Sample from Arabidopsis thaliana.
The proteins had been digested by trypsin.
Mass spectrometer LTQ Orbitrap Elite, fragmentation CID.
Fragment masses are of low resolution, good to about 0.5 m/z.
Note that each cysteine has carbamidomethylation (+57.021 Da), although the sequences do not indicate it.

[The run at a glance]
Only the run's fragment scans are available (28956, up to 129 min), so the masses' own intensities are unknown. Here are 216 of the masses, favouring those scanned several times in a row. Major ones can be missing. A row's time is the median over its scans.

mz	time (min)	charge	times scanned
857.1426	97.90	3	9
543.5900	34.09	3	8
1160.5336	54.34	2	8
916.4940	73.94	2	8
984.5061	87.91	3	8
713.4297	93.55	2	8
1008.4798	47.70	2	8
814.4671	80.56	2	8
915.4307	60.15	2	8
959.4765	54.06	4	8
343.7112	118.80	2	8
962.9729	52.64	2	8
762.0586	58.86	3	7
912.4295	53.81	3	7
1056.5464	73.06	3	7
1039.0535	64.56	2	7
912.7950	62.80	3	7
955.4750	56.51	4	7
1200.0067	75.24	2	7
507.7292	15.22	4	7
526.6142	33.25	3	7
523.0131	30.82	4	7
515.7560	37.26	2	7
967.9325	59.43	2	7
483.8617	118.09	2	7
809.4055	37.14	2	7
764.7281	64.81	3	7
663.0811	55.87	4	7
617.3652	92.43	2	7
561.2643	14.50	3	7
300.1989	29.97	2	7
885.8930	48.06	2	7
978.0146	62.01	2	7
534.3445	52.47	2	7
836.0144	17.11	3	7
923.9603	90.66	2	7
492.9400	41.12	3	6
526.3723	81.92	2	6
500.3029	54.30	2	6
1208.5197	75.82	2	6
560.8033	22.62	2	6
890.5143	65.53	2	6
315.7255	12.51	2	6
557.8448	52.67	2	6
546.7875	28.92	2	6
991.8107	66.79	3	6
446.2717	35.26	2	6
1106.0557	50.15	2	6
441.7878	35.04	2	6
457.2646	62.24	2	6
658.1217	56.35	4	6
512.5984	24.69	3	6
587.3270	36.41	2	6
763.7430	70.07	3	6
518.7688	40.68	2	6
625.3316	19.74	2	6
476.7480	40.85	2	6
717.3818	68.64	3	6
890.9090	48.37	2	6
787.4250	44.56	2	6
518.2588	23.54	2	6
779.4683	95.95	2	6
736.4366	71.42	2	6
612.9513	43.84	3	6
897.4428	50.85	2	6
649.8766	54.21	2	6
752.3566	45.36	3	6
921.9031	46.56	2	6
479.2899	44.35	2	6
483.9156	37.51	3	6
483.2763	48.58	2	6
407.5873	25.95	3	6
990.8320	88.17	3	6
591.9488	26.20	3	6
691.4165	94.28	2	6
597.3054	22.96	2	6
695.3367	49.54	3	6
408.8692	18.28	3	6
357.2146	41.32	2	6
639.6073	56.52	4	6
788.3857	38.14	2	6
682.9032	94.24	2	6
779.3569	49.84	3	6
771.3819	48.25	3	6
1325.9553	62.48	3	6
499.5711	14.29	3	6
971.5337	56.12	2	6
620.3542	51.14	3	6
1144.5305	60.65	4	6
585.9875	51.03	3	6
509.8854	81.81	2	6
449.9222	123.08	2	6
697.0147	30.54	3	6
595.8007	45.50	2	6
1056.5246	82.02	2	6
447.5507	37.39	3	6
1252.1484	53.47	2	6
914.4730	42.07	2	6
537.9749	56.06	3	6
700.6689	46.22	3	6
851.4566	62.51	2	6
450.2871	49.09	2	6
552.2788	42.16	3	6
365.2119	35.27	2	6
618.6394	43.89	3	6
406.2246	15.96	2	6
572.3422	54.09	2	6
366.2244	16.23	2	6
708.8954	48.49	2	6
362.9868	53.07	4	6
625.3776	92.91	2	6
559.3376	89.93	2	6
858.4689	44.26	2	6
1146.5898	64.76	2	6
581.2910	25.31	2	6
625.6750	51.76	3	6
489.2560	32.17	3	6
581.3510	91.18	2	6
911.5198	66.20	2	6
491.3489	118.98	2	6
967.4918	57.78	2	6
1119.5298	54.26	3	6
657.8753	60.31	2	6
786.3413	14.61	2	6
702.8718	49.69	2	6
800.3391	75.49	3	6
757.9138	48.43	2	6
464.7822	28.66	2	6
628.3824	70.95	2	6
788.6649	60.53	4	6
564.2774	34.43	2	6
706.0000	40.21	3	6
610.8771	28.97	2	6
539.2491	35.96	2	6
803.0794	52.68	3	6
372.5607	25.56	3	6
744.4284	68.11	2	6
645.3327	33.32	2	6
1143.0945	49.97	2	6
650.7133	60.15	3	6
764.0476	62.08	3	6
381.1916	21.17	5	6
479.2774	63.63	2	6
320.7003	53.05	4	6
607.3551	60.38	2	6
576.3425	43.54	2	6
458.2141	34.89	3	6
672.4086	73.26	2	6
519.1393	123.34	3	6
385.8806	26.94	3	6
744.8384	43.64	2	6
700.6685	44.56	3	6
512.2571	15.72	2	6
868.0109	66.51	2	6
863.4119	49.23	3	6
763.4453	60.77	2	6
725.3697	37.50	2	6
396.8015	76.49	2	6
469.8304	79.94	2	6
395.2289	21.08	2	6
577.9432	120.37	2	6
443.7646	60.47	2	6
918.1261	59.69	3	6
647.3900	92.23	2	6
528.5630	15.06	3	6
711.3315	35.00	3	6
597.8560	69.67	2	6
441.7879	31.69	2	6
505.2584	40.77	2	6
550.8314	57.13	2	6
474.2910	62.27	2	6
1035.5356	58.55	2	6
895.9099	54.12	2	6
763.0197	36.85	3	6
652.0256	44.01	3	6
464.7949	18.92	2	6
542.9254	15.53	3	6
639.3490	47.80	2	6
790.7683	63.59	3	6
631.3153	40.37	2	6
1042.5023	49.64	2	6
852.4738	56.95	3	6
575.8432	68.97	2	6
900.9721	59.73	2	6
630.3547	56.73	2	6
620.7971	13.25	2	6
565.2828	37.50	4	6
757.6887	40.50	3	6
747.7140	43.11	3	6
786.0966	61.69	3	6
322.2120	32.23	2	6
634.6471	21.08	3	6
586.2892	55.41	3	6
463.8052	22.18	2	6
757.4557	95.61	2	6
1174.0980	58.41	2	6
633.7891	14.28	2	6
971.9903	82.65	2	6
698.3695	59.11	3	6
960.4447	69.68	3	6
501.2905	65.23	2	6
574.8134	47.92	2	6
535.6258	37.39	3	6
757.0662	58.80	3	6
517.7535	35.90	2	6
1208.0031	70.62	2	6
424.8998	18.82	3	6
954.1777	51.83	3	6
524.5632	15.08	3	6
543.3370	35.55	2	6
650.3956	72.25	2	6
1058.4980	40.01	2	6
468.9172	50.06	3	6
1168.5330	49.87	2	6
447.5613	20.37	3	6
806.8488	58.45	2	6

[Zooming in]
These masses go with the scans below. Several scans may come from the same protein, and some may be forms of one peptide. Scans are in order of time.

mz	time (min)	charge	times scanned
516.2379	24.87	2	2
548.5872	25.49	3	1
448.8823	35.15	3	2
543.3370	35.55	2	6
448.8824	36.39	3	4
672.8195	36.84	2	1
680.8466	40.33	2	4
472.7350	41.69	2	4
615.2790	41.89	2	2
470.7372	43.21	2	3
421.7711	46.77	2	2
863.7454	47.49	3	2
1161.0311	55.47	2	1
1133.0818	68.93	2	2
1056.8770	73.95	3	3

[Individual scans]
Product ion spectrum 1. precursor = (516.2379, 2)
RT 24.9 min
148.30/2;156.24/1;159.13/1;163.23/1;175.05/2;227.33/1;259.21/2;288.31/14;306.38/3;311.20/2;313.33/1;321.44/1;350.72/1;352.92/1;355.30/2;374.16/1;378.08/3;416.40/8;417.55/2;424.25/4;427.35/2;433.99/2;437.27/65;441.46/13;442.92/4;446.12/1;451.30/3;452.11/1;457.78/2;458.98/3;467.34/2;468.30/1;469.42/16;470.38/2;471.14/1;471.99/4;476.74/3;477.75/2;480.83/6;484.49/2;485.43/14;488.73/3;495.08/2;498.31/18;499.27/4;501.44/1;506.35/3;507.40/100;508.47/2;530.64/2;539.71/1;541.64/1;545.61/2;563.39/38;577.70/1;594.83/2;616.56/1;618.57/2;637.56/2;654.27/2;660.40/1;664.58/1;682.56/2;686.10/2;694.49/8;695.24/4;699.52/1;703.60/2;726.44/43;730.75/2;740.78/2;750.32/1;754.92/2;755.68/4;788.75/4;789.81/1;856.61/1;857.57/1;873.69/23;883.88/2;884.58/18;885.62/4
Peak annotations:
b3-H2O	288.31
b3	306.38
y7^2	437.27
a4	441.46
b4-H2O	451.30
b4	469.42
b4 13C	470.38
a5	498.31
y4	506.35
prec-H2O^2	507.40
y5	563.39
b6	654.27
y6	726.44
b7	755.68
y7	873.69
b8	884.58
b8 13C	885.62
Top hit: GTFYGKTEE, secure, 99%

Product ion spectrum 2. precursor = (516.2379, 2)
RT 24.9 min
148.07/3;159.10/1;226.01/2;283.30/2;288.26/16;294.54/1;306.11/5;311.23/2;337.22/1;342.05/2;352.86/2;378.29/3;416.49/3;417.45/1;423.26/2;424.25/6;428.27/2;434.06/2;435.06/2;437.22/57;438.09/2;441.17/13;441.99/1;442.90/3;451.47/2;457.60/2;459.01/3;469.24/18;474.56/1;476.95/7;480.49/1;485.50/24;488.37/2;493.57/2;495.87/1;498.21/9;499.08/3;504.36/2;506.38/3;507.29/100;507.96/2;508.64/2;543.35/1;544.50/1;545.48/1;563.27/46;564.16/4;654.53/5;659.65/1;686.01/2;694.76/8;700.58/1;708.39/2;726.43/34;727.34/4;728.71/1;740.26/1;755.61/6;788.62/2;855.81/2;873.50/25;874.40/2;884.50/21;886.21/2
Same precursor as scan 1 and at about the same time. Recurring here: that scan's b6, b7, b8, y4, y5, y6, y7 and y7^2.
Peak annotations:
y1	148.07
b3-H2O	288.26
b3	306.11
y3	378.29
y7^2	437.22
a4	441.17
b4	469.24
a5	498.21
y4	506.38
prec-H2O^2	507.29
y5	563.27
y5 13C	564.16
b6	654.53
y6	726.43
y6 13C	727.34
b7	755.61
y7	873.50
y7 13C	874.40
b8	884.50
Top hit: GTFYGKTEE, secure, 99%

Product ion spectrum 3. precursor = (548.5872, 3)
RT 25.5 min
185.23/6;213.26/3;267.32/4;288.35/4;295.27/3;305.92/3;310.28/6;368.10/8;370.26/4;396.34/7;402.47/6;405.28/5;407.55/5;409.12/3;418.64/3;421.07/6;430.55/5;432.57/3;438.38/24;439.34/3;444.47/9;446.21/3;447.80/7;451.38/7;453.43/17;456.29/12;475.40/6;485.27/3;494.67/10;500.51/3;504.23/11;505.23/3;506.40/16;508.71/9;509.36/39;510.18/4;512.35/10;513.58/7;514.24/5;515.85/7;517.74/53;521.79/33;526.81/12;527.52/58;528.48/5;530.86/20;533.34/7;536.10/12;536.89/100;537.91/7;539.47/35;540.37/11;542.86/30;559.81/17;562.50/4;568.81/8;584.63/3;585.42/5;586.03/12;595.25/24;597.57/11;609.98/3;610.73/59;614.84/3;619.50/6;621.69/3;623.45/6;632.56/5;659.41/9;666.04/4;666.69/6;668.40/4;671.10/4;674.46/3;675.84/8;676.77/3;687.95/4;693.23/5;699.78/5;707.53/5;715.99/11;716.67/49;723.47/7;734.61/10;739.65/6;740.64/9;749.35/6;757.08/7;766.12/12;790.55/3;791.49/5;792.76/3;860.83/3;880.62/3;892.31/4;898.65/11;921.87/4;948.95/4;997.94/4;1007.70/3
Peak annotations:
b2	295.27
b6^2	368.10
y4	438.38
y4 13C	439.34
b8-H2O^2	444.47
b3	451.38
b8^2	453.43
y5	509.36
y5 13C	510.18
b9^2	517.74
prec-H2O^3	542.86
y12^2	597.57
y6	610.73
b5	619.50
b6	734.61
b7	791.49
Top hit: M[Oxidation]FRPADGNETAGAYK, secure, 99%

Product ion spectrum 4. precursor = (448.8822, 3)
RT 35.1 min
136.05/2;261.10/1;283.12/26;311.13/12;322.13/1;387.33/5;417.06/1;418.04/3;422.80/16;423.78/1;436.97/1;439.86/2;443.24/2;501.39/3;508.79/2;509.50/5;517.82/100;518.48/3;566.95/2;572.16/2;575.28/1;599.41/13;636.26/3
Peak annotations:
a2	283.12
b2	311.13
y6^2	387.33
y7^2	422.80
prec-H2O^3	443.24
b3	501.39
y8^2	517.82
y9^2	599.41
Top hit: FYW[Trp->Kynurenin]APTREDR, probable, 90%

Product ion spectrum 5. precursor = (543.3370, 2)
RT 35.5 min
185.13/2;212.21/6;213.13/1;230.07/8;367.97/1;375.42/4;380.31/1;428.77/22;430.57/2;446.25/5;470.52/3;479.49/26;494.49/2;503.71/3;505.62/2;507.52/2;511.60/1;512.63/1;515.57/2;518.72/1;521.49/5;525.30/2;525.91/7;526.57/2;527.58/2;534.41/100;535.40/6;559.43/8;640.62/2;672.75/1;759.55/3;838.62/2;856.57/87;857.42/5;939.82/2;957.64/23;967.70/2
Peak annotations:
b2-H2O	212.21
b2	230.07
y3	375.42
y8^2	428.77
y4	446.25
y9-H2O^2	470.52
y9^2	479.49
b5	527.58
prec-H2O^2	534.41
y5	559.43
b6	640.62
y7	759.55
y8	856.57
y8 13C	857.42
y9-H2O	939.82
y9	957.64
Top hit: KTPSILALSR, secure, 99%

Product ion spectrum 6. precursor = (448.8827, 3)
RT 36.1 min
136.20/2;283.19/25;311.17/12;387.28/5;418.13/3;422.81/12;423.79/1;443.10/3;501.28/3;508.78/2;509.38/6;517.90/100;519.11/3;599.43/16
Peak annotations:
imm(Y)	136.20
a2	283.19
b2	311.17
y6^2	387.28
y7^2	422.81
prec-H2O^3	443.10
b3	501.28
y8-H2O^2	508.78
y8^2	517.90
y9^2	599.43
Top hit: FYW[Trp->Kynurenin]APTREDR, uncertain, 40%; or other, uncertain, 60%

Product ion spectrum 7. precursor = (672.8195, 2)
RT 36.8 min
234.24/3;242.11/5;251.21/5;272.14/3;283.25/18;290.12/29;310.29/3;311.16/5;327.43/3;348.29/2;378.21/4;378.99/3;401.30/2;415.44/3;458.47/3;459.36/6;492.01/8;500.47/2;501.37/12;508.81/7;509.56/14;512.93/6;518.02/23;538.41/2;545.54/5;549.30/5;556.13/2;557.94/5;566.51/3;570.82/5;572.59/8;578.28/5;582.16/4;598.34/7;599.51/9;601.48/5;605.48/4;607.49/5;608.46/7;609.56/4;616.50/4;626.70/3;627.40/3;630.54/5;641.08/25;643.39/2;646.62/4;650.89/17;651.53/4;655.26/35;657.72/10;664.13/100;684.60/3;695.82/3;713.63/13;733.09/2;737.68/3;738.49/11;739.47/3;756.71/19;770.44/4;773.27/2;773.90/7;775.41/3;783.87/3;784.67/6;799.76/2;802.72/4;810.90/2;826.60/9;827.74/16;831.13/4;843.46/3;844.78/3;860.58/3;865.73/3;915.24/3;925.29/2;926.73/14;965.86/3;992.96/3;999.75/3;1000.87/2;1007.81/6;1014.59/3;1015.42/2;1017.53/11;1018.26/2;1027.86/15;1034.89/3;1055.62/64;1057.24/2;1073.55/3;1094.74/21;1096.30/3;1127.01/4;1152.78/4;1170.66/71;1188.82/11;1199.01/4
Same neutral mass as scan 4, at another charge, but 2 min later. Shared peaks include scan 4's b2, b3, y8^2 and y9^2.
Peak annotations:
a2	283.25
y2	290.12
b2	311.16
y3-H2O	401.30
b3	501.37
y8^2	518.02
y9^2	599.51
prec-H2O^2	664.13
b6	770.44
y7-H2O	826.60
b7	926.73
y8-NH3	1017.53
b8	1055.62
b9	1170.66
Top hit: FYW[Trp->Kynurenin]APTREDR, probable, 90%

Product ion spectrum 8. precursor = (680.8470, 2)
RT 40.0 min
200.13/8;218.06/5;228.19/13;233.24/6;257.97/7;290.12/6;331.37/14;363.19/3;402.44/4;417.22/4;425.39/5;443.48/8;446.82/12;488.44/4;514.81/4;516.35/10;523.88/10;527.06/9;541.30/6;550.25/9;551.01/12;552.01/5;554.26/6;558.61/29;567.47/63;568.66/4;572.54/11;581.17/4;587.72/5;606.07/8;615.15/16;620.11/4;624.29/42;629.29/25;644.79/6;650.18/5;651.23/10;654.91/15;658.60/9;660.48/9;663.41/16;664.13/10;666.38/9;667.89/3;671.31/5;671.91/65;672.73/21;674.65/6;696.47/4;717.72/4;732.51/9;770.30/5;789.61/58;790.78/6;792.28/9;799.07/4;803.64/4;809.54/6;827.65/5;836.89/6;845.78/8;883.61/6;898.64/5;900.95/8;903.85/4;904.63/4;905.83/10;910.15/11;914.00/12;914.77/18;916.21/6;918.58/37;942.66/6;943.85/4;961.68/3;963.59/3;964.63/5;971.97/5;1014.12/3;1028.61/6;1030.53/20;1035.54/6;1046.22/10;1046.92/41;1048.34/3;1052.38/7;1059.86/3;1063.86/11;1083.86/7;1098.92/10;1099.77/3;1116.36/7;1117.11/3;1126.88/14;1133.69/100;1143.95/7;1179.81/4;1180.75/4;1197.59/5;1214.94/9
Peak annotations:
b2	228.19
y3	331.37
y4	402.44
b4-H2O	425.39
b4	443.48
y5	516.35
y9^2	523.88
b5-H2O	554.26
y10^2	567.47
b5	572.54
y11^2	624.29
y6	629.29
prec-H2O^2	671.91
b6	732.51
y7	789.61
y7 13C	790.78
y8	918.58
b8-NH3	942.66
b8-NH3 13C	943.85
b9	1030.53
y9	1046.92
y10	1133.69
b11-NH3	1197.59
b11	1214.94
Top hit: NLSQQ[Deamidated]CLNALAK, secure, 99%

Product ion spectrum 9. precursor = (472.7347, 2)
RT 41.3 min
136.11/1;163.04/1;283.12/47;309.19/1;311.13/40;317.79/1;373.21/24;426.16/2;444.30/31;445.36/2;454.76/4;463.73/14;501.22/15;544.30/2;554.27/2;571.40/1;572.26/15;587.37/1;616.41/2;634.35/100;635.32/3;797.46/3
Peak annotations:
imm(Y)	136.11
a2	283.12
b2	311.13
y3	373.21
y4-H2O	426.16
y4	444.30
y4 13C	445.36
prec-H2O^2	463.73
b3	501.22
b4-H2O	554.27
b4	572.26
y5-H2O	616.41
y5	634.35
y5 13C	635.32
y6	797.46
Top hit: FYW[Trp->Kynurenin]APTR, probable, 90%

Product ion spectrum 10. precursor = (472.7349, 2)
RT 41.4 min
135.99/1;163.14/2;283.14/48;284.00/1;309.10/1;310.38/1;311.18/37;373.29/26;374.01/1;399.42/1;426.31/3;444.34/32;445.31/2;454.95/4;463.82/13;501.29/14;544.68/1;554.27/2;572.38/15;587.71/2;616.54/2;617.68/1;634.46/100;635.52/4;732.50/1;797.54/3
The same precursor as scan 9 and at about the same time. The peaks in common include scan 9's b2, b3, b4, y3, y4, y5 and y6.
Peak annotations:
a2	283.14
b2	311.18
y3	373.29
y4-H2O	426.31
y4	444.34
y4 13C	445.31
prec-H2O^2	463.82
b3	501.29
b4-H2O	554.27
b4	572.38
y5-H2O	616.54
y5	634.46
y5 13C	635.52
y6	797.54
Top hit: FYW[Trp->Kynurenin]APTR, probable, 90%

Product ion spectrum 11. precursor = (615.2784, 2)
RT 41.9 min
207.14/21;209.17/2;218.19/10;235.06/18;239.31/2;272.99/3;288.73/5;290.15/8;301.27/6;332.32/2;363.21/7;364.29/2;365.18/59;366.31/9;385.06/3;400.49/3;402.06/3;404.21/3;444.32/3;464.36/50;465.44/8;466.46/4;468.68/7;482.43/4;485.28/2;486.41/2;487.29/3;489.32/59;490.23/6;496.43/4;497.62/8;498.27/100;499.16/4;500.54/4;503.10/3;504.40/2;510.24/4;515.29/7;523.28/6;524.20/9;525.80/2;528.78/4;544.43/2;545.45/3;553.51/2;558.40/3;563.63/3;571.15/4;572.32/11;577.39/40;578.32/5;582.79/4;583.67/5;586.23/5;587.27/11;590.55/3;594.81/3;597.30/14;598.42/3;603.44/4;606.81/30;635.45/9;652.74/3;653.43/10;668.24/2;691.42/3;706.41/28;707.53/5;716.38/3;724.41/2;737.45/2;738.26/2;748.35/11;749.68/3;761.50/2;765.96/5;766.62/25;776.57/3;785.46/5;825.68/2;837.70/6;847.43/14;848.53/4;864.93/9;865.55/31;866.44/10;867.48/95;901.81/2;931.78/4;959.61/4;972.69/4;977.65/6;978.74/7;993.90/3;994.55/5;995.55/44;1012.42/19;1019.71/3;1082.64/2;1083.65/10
Peak annotations:
a2	207.14
y2	218.19
b2	235.06
y3	365.18
y3 13C	366.31
y4	464.36
y4 13C	465.44
y8-H2O^2	489.32
y8^2	498.27
b4	524.20
y5	577.39
y5 13C	578.32
y6	706.41
y6 13C	707.53
b6-H2O	748.35
b7-H2O	847.43
b7	865.55
y7	866.44
y8	995.55
b8	1012.42
Top hit: SFQ[Deamidated]CELVM[Oxidation]AK, probable, 95%

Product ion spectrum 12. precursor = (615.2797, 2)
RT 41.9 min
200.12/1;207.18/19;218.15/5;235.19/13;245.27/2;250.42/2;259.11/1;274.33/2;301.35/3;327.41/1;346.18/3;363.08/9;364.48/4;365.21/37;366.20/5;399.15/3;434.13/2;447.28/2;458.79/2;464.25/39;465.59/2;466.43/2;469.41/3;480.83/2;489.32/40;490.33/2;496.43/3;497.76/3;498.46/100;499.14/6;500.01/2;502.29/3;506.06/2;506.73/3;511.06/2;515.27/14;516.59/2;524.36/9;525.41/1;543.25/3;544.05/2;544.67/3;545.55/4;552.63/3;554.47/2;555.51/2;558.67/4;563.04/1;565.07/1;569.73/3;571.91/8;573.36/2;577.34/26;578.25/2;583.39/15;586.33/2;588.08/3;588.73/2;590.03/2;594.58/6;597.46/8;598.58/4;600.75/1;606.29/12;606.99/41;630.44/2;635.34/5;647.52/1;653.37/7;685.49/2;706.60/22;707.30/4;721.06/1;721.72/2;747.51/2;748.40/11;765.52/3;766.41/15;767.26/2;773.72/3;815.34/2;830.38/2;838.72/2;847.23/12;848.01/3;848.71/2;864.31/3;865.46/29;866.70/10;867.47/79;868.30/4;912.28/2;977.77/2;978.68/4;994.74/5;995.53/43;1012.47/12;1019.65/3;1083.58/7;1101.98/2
The same precursor as scan 11 and at about the same time. Shared peaks include scan 11's b8, y2, y3, y4, y5, y6, y8 and y8^2.
Peak annotations:
a2	207.18
y2	218.15
b2	235.19
b3-H2O	346.18
y3	365.21
y3 13C	366.20
y4-NH3	447.28
y4	464.25
y8-H2O^2	489.32
y8^2	498.46
b4	524.36
b4 13C	525.41
y9^2	571.91
y5	577.34
y5 13C	578.25
prec-H2O^2	606.29
b5-H2O	635.34
b5	653.37
y6	706.60
b6-H2O	748.40
b6	766.41
b6 13C	767.26
b7	865.46
y8	995.53
b8	1012.47
b9	1083.58
Top hit: SFQ[Deamidated]CELVM[Oxidation]AK, probable, 95%

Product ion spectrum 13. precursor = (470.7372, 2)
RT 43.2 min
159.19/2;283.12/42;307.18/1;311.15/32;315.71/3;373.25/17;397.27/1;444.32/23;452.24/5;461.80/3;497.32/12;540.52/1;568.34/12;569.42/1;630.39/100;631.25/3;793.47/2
Relative to scan 9, the neutral mass is about 4.00 Da lighter. Shared peaks include that scan's b2, y3 and y4. Moved by the same mass: scan 9's b3 to 497.32, b4 to 568.34, y5 to 630.39, y6 to 793.47.
Peak annotations:
imm(W)	159.19
a2	283.12
b2	311.15
y5^2	315.71
y3	373.25
y4	444.32
prec-H2O^2	461.80
b3	497.32
b4	568.34
b4 13C	569.42
y5	630.39
y5 13C	631.25
y6	793.47
Top hit: FYWAPTR, secure, 99%

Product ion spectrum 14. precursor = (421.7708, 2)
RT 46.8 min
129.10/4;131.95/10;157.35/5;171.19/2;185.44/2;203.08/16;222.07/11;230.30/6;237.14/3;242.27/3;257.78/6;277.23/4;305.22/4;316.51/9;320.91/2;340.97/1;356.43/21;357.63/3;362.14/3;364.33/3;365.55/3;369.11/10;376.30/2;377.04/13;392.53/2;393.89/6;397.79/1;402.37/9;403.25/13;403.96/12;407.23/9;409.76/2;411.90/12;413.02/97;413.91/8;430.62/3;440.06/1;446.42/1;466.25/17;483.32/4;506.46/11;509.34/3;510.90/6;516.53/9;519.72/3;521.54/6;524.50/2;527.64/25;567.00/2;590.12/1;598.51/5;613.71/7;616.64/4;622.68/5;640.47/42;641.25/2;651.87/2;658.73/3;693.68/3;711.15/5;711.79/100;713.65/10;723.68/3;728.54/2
Against scan 5, this peptide measures about 243.13 Da lighter. Recurring here: scan 5's b2, b5 and b6. Shifted by that mass: that scan's y4 to 203.08 (y2 here), y5 to 316.51 (y3 here), y7 to 516.53 (y5 here), y8 to 613.71 (y6 here).
Peak annotations:
y2	203.08
b2	230.30
y3	316.51
b7^2	356.43
prec-H2O^2	413.02
y5	516.53
b5	527.64
y6	613.71
b6-H2O	622.68
b6	640.47
b7-H2O	693.68
b7	711.79
Top hit: KTPSILAL, secure, 98%

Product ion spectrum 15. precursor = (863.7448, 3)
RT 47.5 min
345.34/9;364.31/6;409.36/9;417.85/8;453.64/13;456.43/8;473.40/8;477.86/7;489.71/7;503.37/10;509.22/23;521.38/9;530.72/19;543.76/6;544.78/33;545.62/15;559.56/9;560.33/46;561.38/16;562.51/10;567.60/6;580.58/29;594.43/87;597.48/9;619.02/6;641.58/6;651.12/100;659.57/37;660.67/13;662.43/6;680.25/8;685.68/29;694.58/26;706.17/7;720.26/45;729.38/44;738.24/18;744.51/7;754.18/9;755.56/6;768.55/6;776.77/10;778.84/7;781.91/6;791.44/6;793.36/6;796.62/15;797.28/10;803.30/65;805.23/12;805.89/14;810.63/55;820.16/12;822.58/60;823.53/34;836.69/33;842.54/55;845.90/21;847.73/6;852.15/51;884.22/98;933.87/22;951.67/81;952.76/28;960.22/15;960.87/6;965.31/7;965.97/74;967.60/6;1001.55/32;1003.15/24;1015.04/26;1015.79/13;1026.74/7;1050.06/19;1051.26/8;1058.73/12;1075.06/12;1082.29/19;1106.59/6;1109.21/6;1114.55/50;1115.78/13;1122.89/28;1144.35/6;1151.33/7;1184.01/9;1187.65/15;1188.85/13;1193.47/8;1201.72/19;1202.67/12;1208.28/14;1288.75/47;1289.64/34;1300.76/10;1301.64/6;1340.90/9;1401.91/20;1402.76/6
Peak annotations:
y3	345.34
y4-NH3	456.43
y4	473.40
y5	560.33
y5 13C	561.38
y6-H2O	641.58
y6	659.57
y6 13C	660.67
b8	744.51
b16^2	820.16
y7	822.58
y7 13C	823.53
y8	951.67
y8 13C	952.76
b18^2	965.97
b10-NH3	1001.55
b19^2	1015.79
b20-H2O^2	1050.06
y9	1114.55
y10	1201.72
y10 13C	1202.67
b23^2	1208.28
y11	1288.75
y11 13C	1289.64
y12	1401.91
y12 13C	1402.76
Top hit: QAPMGTGTHHAVLSSYEYVSQGLR, probable, 90%

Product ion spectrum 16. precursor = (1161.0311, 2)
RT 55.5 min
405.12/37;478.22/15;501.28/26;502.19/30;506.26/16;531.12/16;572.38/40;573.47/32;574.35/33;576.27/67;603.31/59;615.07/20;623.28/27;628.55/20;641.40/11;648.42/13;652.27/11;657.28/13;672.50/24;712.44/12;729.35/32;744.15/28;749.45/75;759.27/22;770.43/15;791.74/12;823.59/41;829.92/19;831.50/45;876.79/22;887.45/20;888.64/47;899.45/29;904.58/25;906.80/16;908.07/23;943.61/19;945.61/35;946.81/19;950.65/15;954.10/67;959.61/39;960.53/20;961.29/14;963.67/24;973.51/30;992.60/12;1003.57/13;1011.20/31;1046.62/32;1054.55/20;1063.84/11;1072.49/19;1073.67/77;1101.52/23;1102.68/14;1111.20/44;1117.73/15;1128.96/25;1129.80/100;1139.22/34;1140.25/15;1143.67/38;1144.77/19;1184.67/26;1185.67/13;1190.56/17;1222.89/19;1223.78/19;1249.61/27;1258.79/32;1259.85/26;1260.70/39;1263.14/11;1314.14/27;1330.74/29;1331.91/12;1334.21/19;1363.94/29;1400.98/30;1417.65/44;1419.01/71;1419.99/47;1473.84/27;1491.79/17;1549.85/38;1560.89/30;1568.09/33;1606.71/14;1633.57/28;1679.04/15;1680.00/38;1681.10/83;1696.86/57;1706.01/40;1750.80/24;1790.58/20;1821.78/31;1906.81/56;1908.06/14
Peak annotations:
y5	501.28
y6	572.38
y9	831.50
b8-NH3	887.45
b8	904.58
y19^2	945.61
a9	963.67
b9-H2O	973.51
y11	1073.67
b11-H2O	1101.52
b11-H2O 13C	1102.68
y12-H2O	1184.67
y12-H2O 13C	1185.67
y14	1330.74
y14 13C	1331.91
y15	1417.65
b14-NH3	1473.84
y17	1680.00
Top hit: M[Oxidation]GINPIMMSAGELESGN[Deamidated]AGEPAK, uncertain, 50%; or other, uncertain, 50%

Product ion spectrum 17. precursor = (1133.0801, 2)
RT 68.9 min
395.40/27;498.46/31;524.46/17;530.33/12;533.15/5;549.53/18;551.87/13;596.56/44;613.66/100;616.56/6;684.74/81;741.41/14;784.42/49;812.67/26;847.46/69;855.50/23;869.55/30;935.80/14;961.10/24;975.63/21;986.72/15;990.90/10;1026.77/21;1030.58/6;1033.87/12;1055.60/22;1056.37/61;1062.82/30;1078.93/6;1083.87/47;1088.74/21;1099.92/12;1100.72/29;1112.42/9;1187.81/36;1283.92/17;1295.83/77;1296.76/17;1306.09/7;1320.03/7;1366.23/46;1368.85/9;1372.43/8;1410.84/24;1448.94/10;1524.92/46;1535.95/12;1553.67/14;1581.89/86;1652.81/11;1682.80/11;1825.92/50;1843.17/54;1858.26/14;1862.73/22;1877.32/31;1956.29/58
Peak annotations:
a4	395.40
y4-H2O	498.46
y5	613.66
y6 or b6	684.74
b7	741.41
y7	847.46
b8	855.50
y19^2	1083.87
b10-NH3	1100.72
y11	1295.83
y11 13C	1296.76
y12	1410.84
y13	1524.92
y14	1581.89
b15	1652.81
y15	1682.80
y16	1843.17
y17	1956.29
Top hit: VPIICTGNDFSTLYAPLIRD, secure, 99%

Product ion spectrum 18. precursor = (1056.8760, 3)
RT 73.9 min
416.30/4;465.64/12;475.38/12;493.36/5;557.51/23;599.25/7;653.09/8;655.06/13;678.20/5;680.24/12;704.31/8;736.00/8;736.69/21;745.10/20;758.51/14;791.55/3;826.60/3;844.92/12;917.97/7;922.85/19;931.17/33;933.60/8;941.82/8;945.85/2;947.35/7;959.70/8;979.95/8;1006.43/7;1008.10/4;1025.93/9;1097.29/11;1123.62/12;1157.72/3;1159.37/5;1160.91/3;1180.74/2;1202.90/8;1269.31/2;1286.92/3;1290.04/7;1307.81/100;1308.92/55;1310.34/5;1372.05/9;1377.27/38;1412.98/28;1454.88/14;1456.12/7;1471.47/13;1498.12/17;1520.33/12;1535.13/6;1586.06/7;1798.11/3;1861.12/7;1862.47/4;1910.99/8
Peak annotations:
y12^2	655.06
b13^2	736.00
b16^2	931.17
b8	945.85
y17-H2O^2	947.35
b17^2	979.95
y9	1025.93
b10	1157.72
b12	1372.05
b24^2	1377.27
y25^2	1412.98
b27^2	1498.12
b14	1586.06
y16	1798.11
b16	1861.12
y17	1910.99
Top hit: TDKIKDEDIVTLVDQFPGQ[Deamidated]SIDFFGALR, favoured, 80%; or TDKIKDEDIVTLVDQ[Deamidated]FPGQSIDFFGALR, outside chance, 10%
The doubt is over which residue is modified.

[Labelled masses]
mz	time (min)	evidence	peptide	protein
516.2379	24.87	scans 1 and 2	GTFYGKTEE	a variant or close relative of RCA
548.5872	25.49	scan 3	M[Oxidation]FRPADGNETAGAYK	TKL-1 (or a close relative)
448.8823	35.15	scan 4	FYW[Trp->Kynurenin]APTREDR	RCA
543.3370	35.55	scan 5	KTPSILALSR	TKL-1
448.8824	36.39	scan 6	FYW[Trp->Kynurenin]APTREDR (only a guess)	RCA, if the peptide is right
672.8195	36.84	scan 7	FYW[Trp->Kynurenin]APTREDR	RCA
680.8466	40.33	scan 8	NLSQQ[Deamidated]CLNALAK	TKL-1 (or a close relative)
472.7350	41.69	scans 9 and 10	FYW[Trp->Kynurenin]APTR	RCA
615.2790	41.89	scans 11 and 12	SFQ[Deamidated]CELVM[Oxidation]AK	RCA
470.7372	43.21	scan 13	FYWAPTR	RCA
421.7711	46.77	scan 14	KTPSILAL	TKL-1
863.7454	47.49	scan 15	QAPMGTGTHHAVLSSYEYVSQGLR	RCA
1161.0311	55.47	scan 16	M[Oxidation]GINPIMMSAGELESGN[Deamidated]AGEPAK (only a guess)	RCA, if the peptide is right
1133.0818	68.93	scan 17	VPIICTGNDFSTLYAPLIRD	RCA
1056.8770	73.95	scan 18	TDKIKDEDIVTLVDQFPGQ[Deamidated]SIDFFGALR (site uncertain)	RCA

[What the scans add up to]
- Scans 1, 2, 4, 7, 9, 10, 11, 12, 13, 15, 17 and 18: 7 peptides of Ribulose bisphosphate carboxylase/oxygenase activase, chloroplastic (RCA, P10896) or of its close relatives. Scans 6 and 16 may belong here too.
- Scans 3, 5, 8 and 14: 4 peptides of Transketolase-1, chloroplastic (TKL-1, Q8RWV0). These scans cover residues 435-446, 568-582 and 589-598 of its 741 residues. 2 of the peptides could also come from a close relative.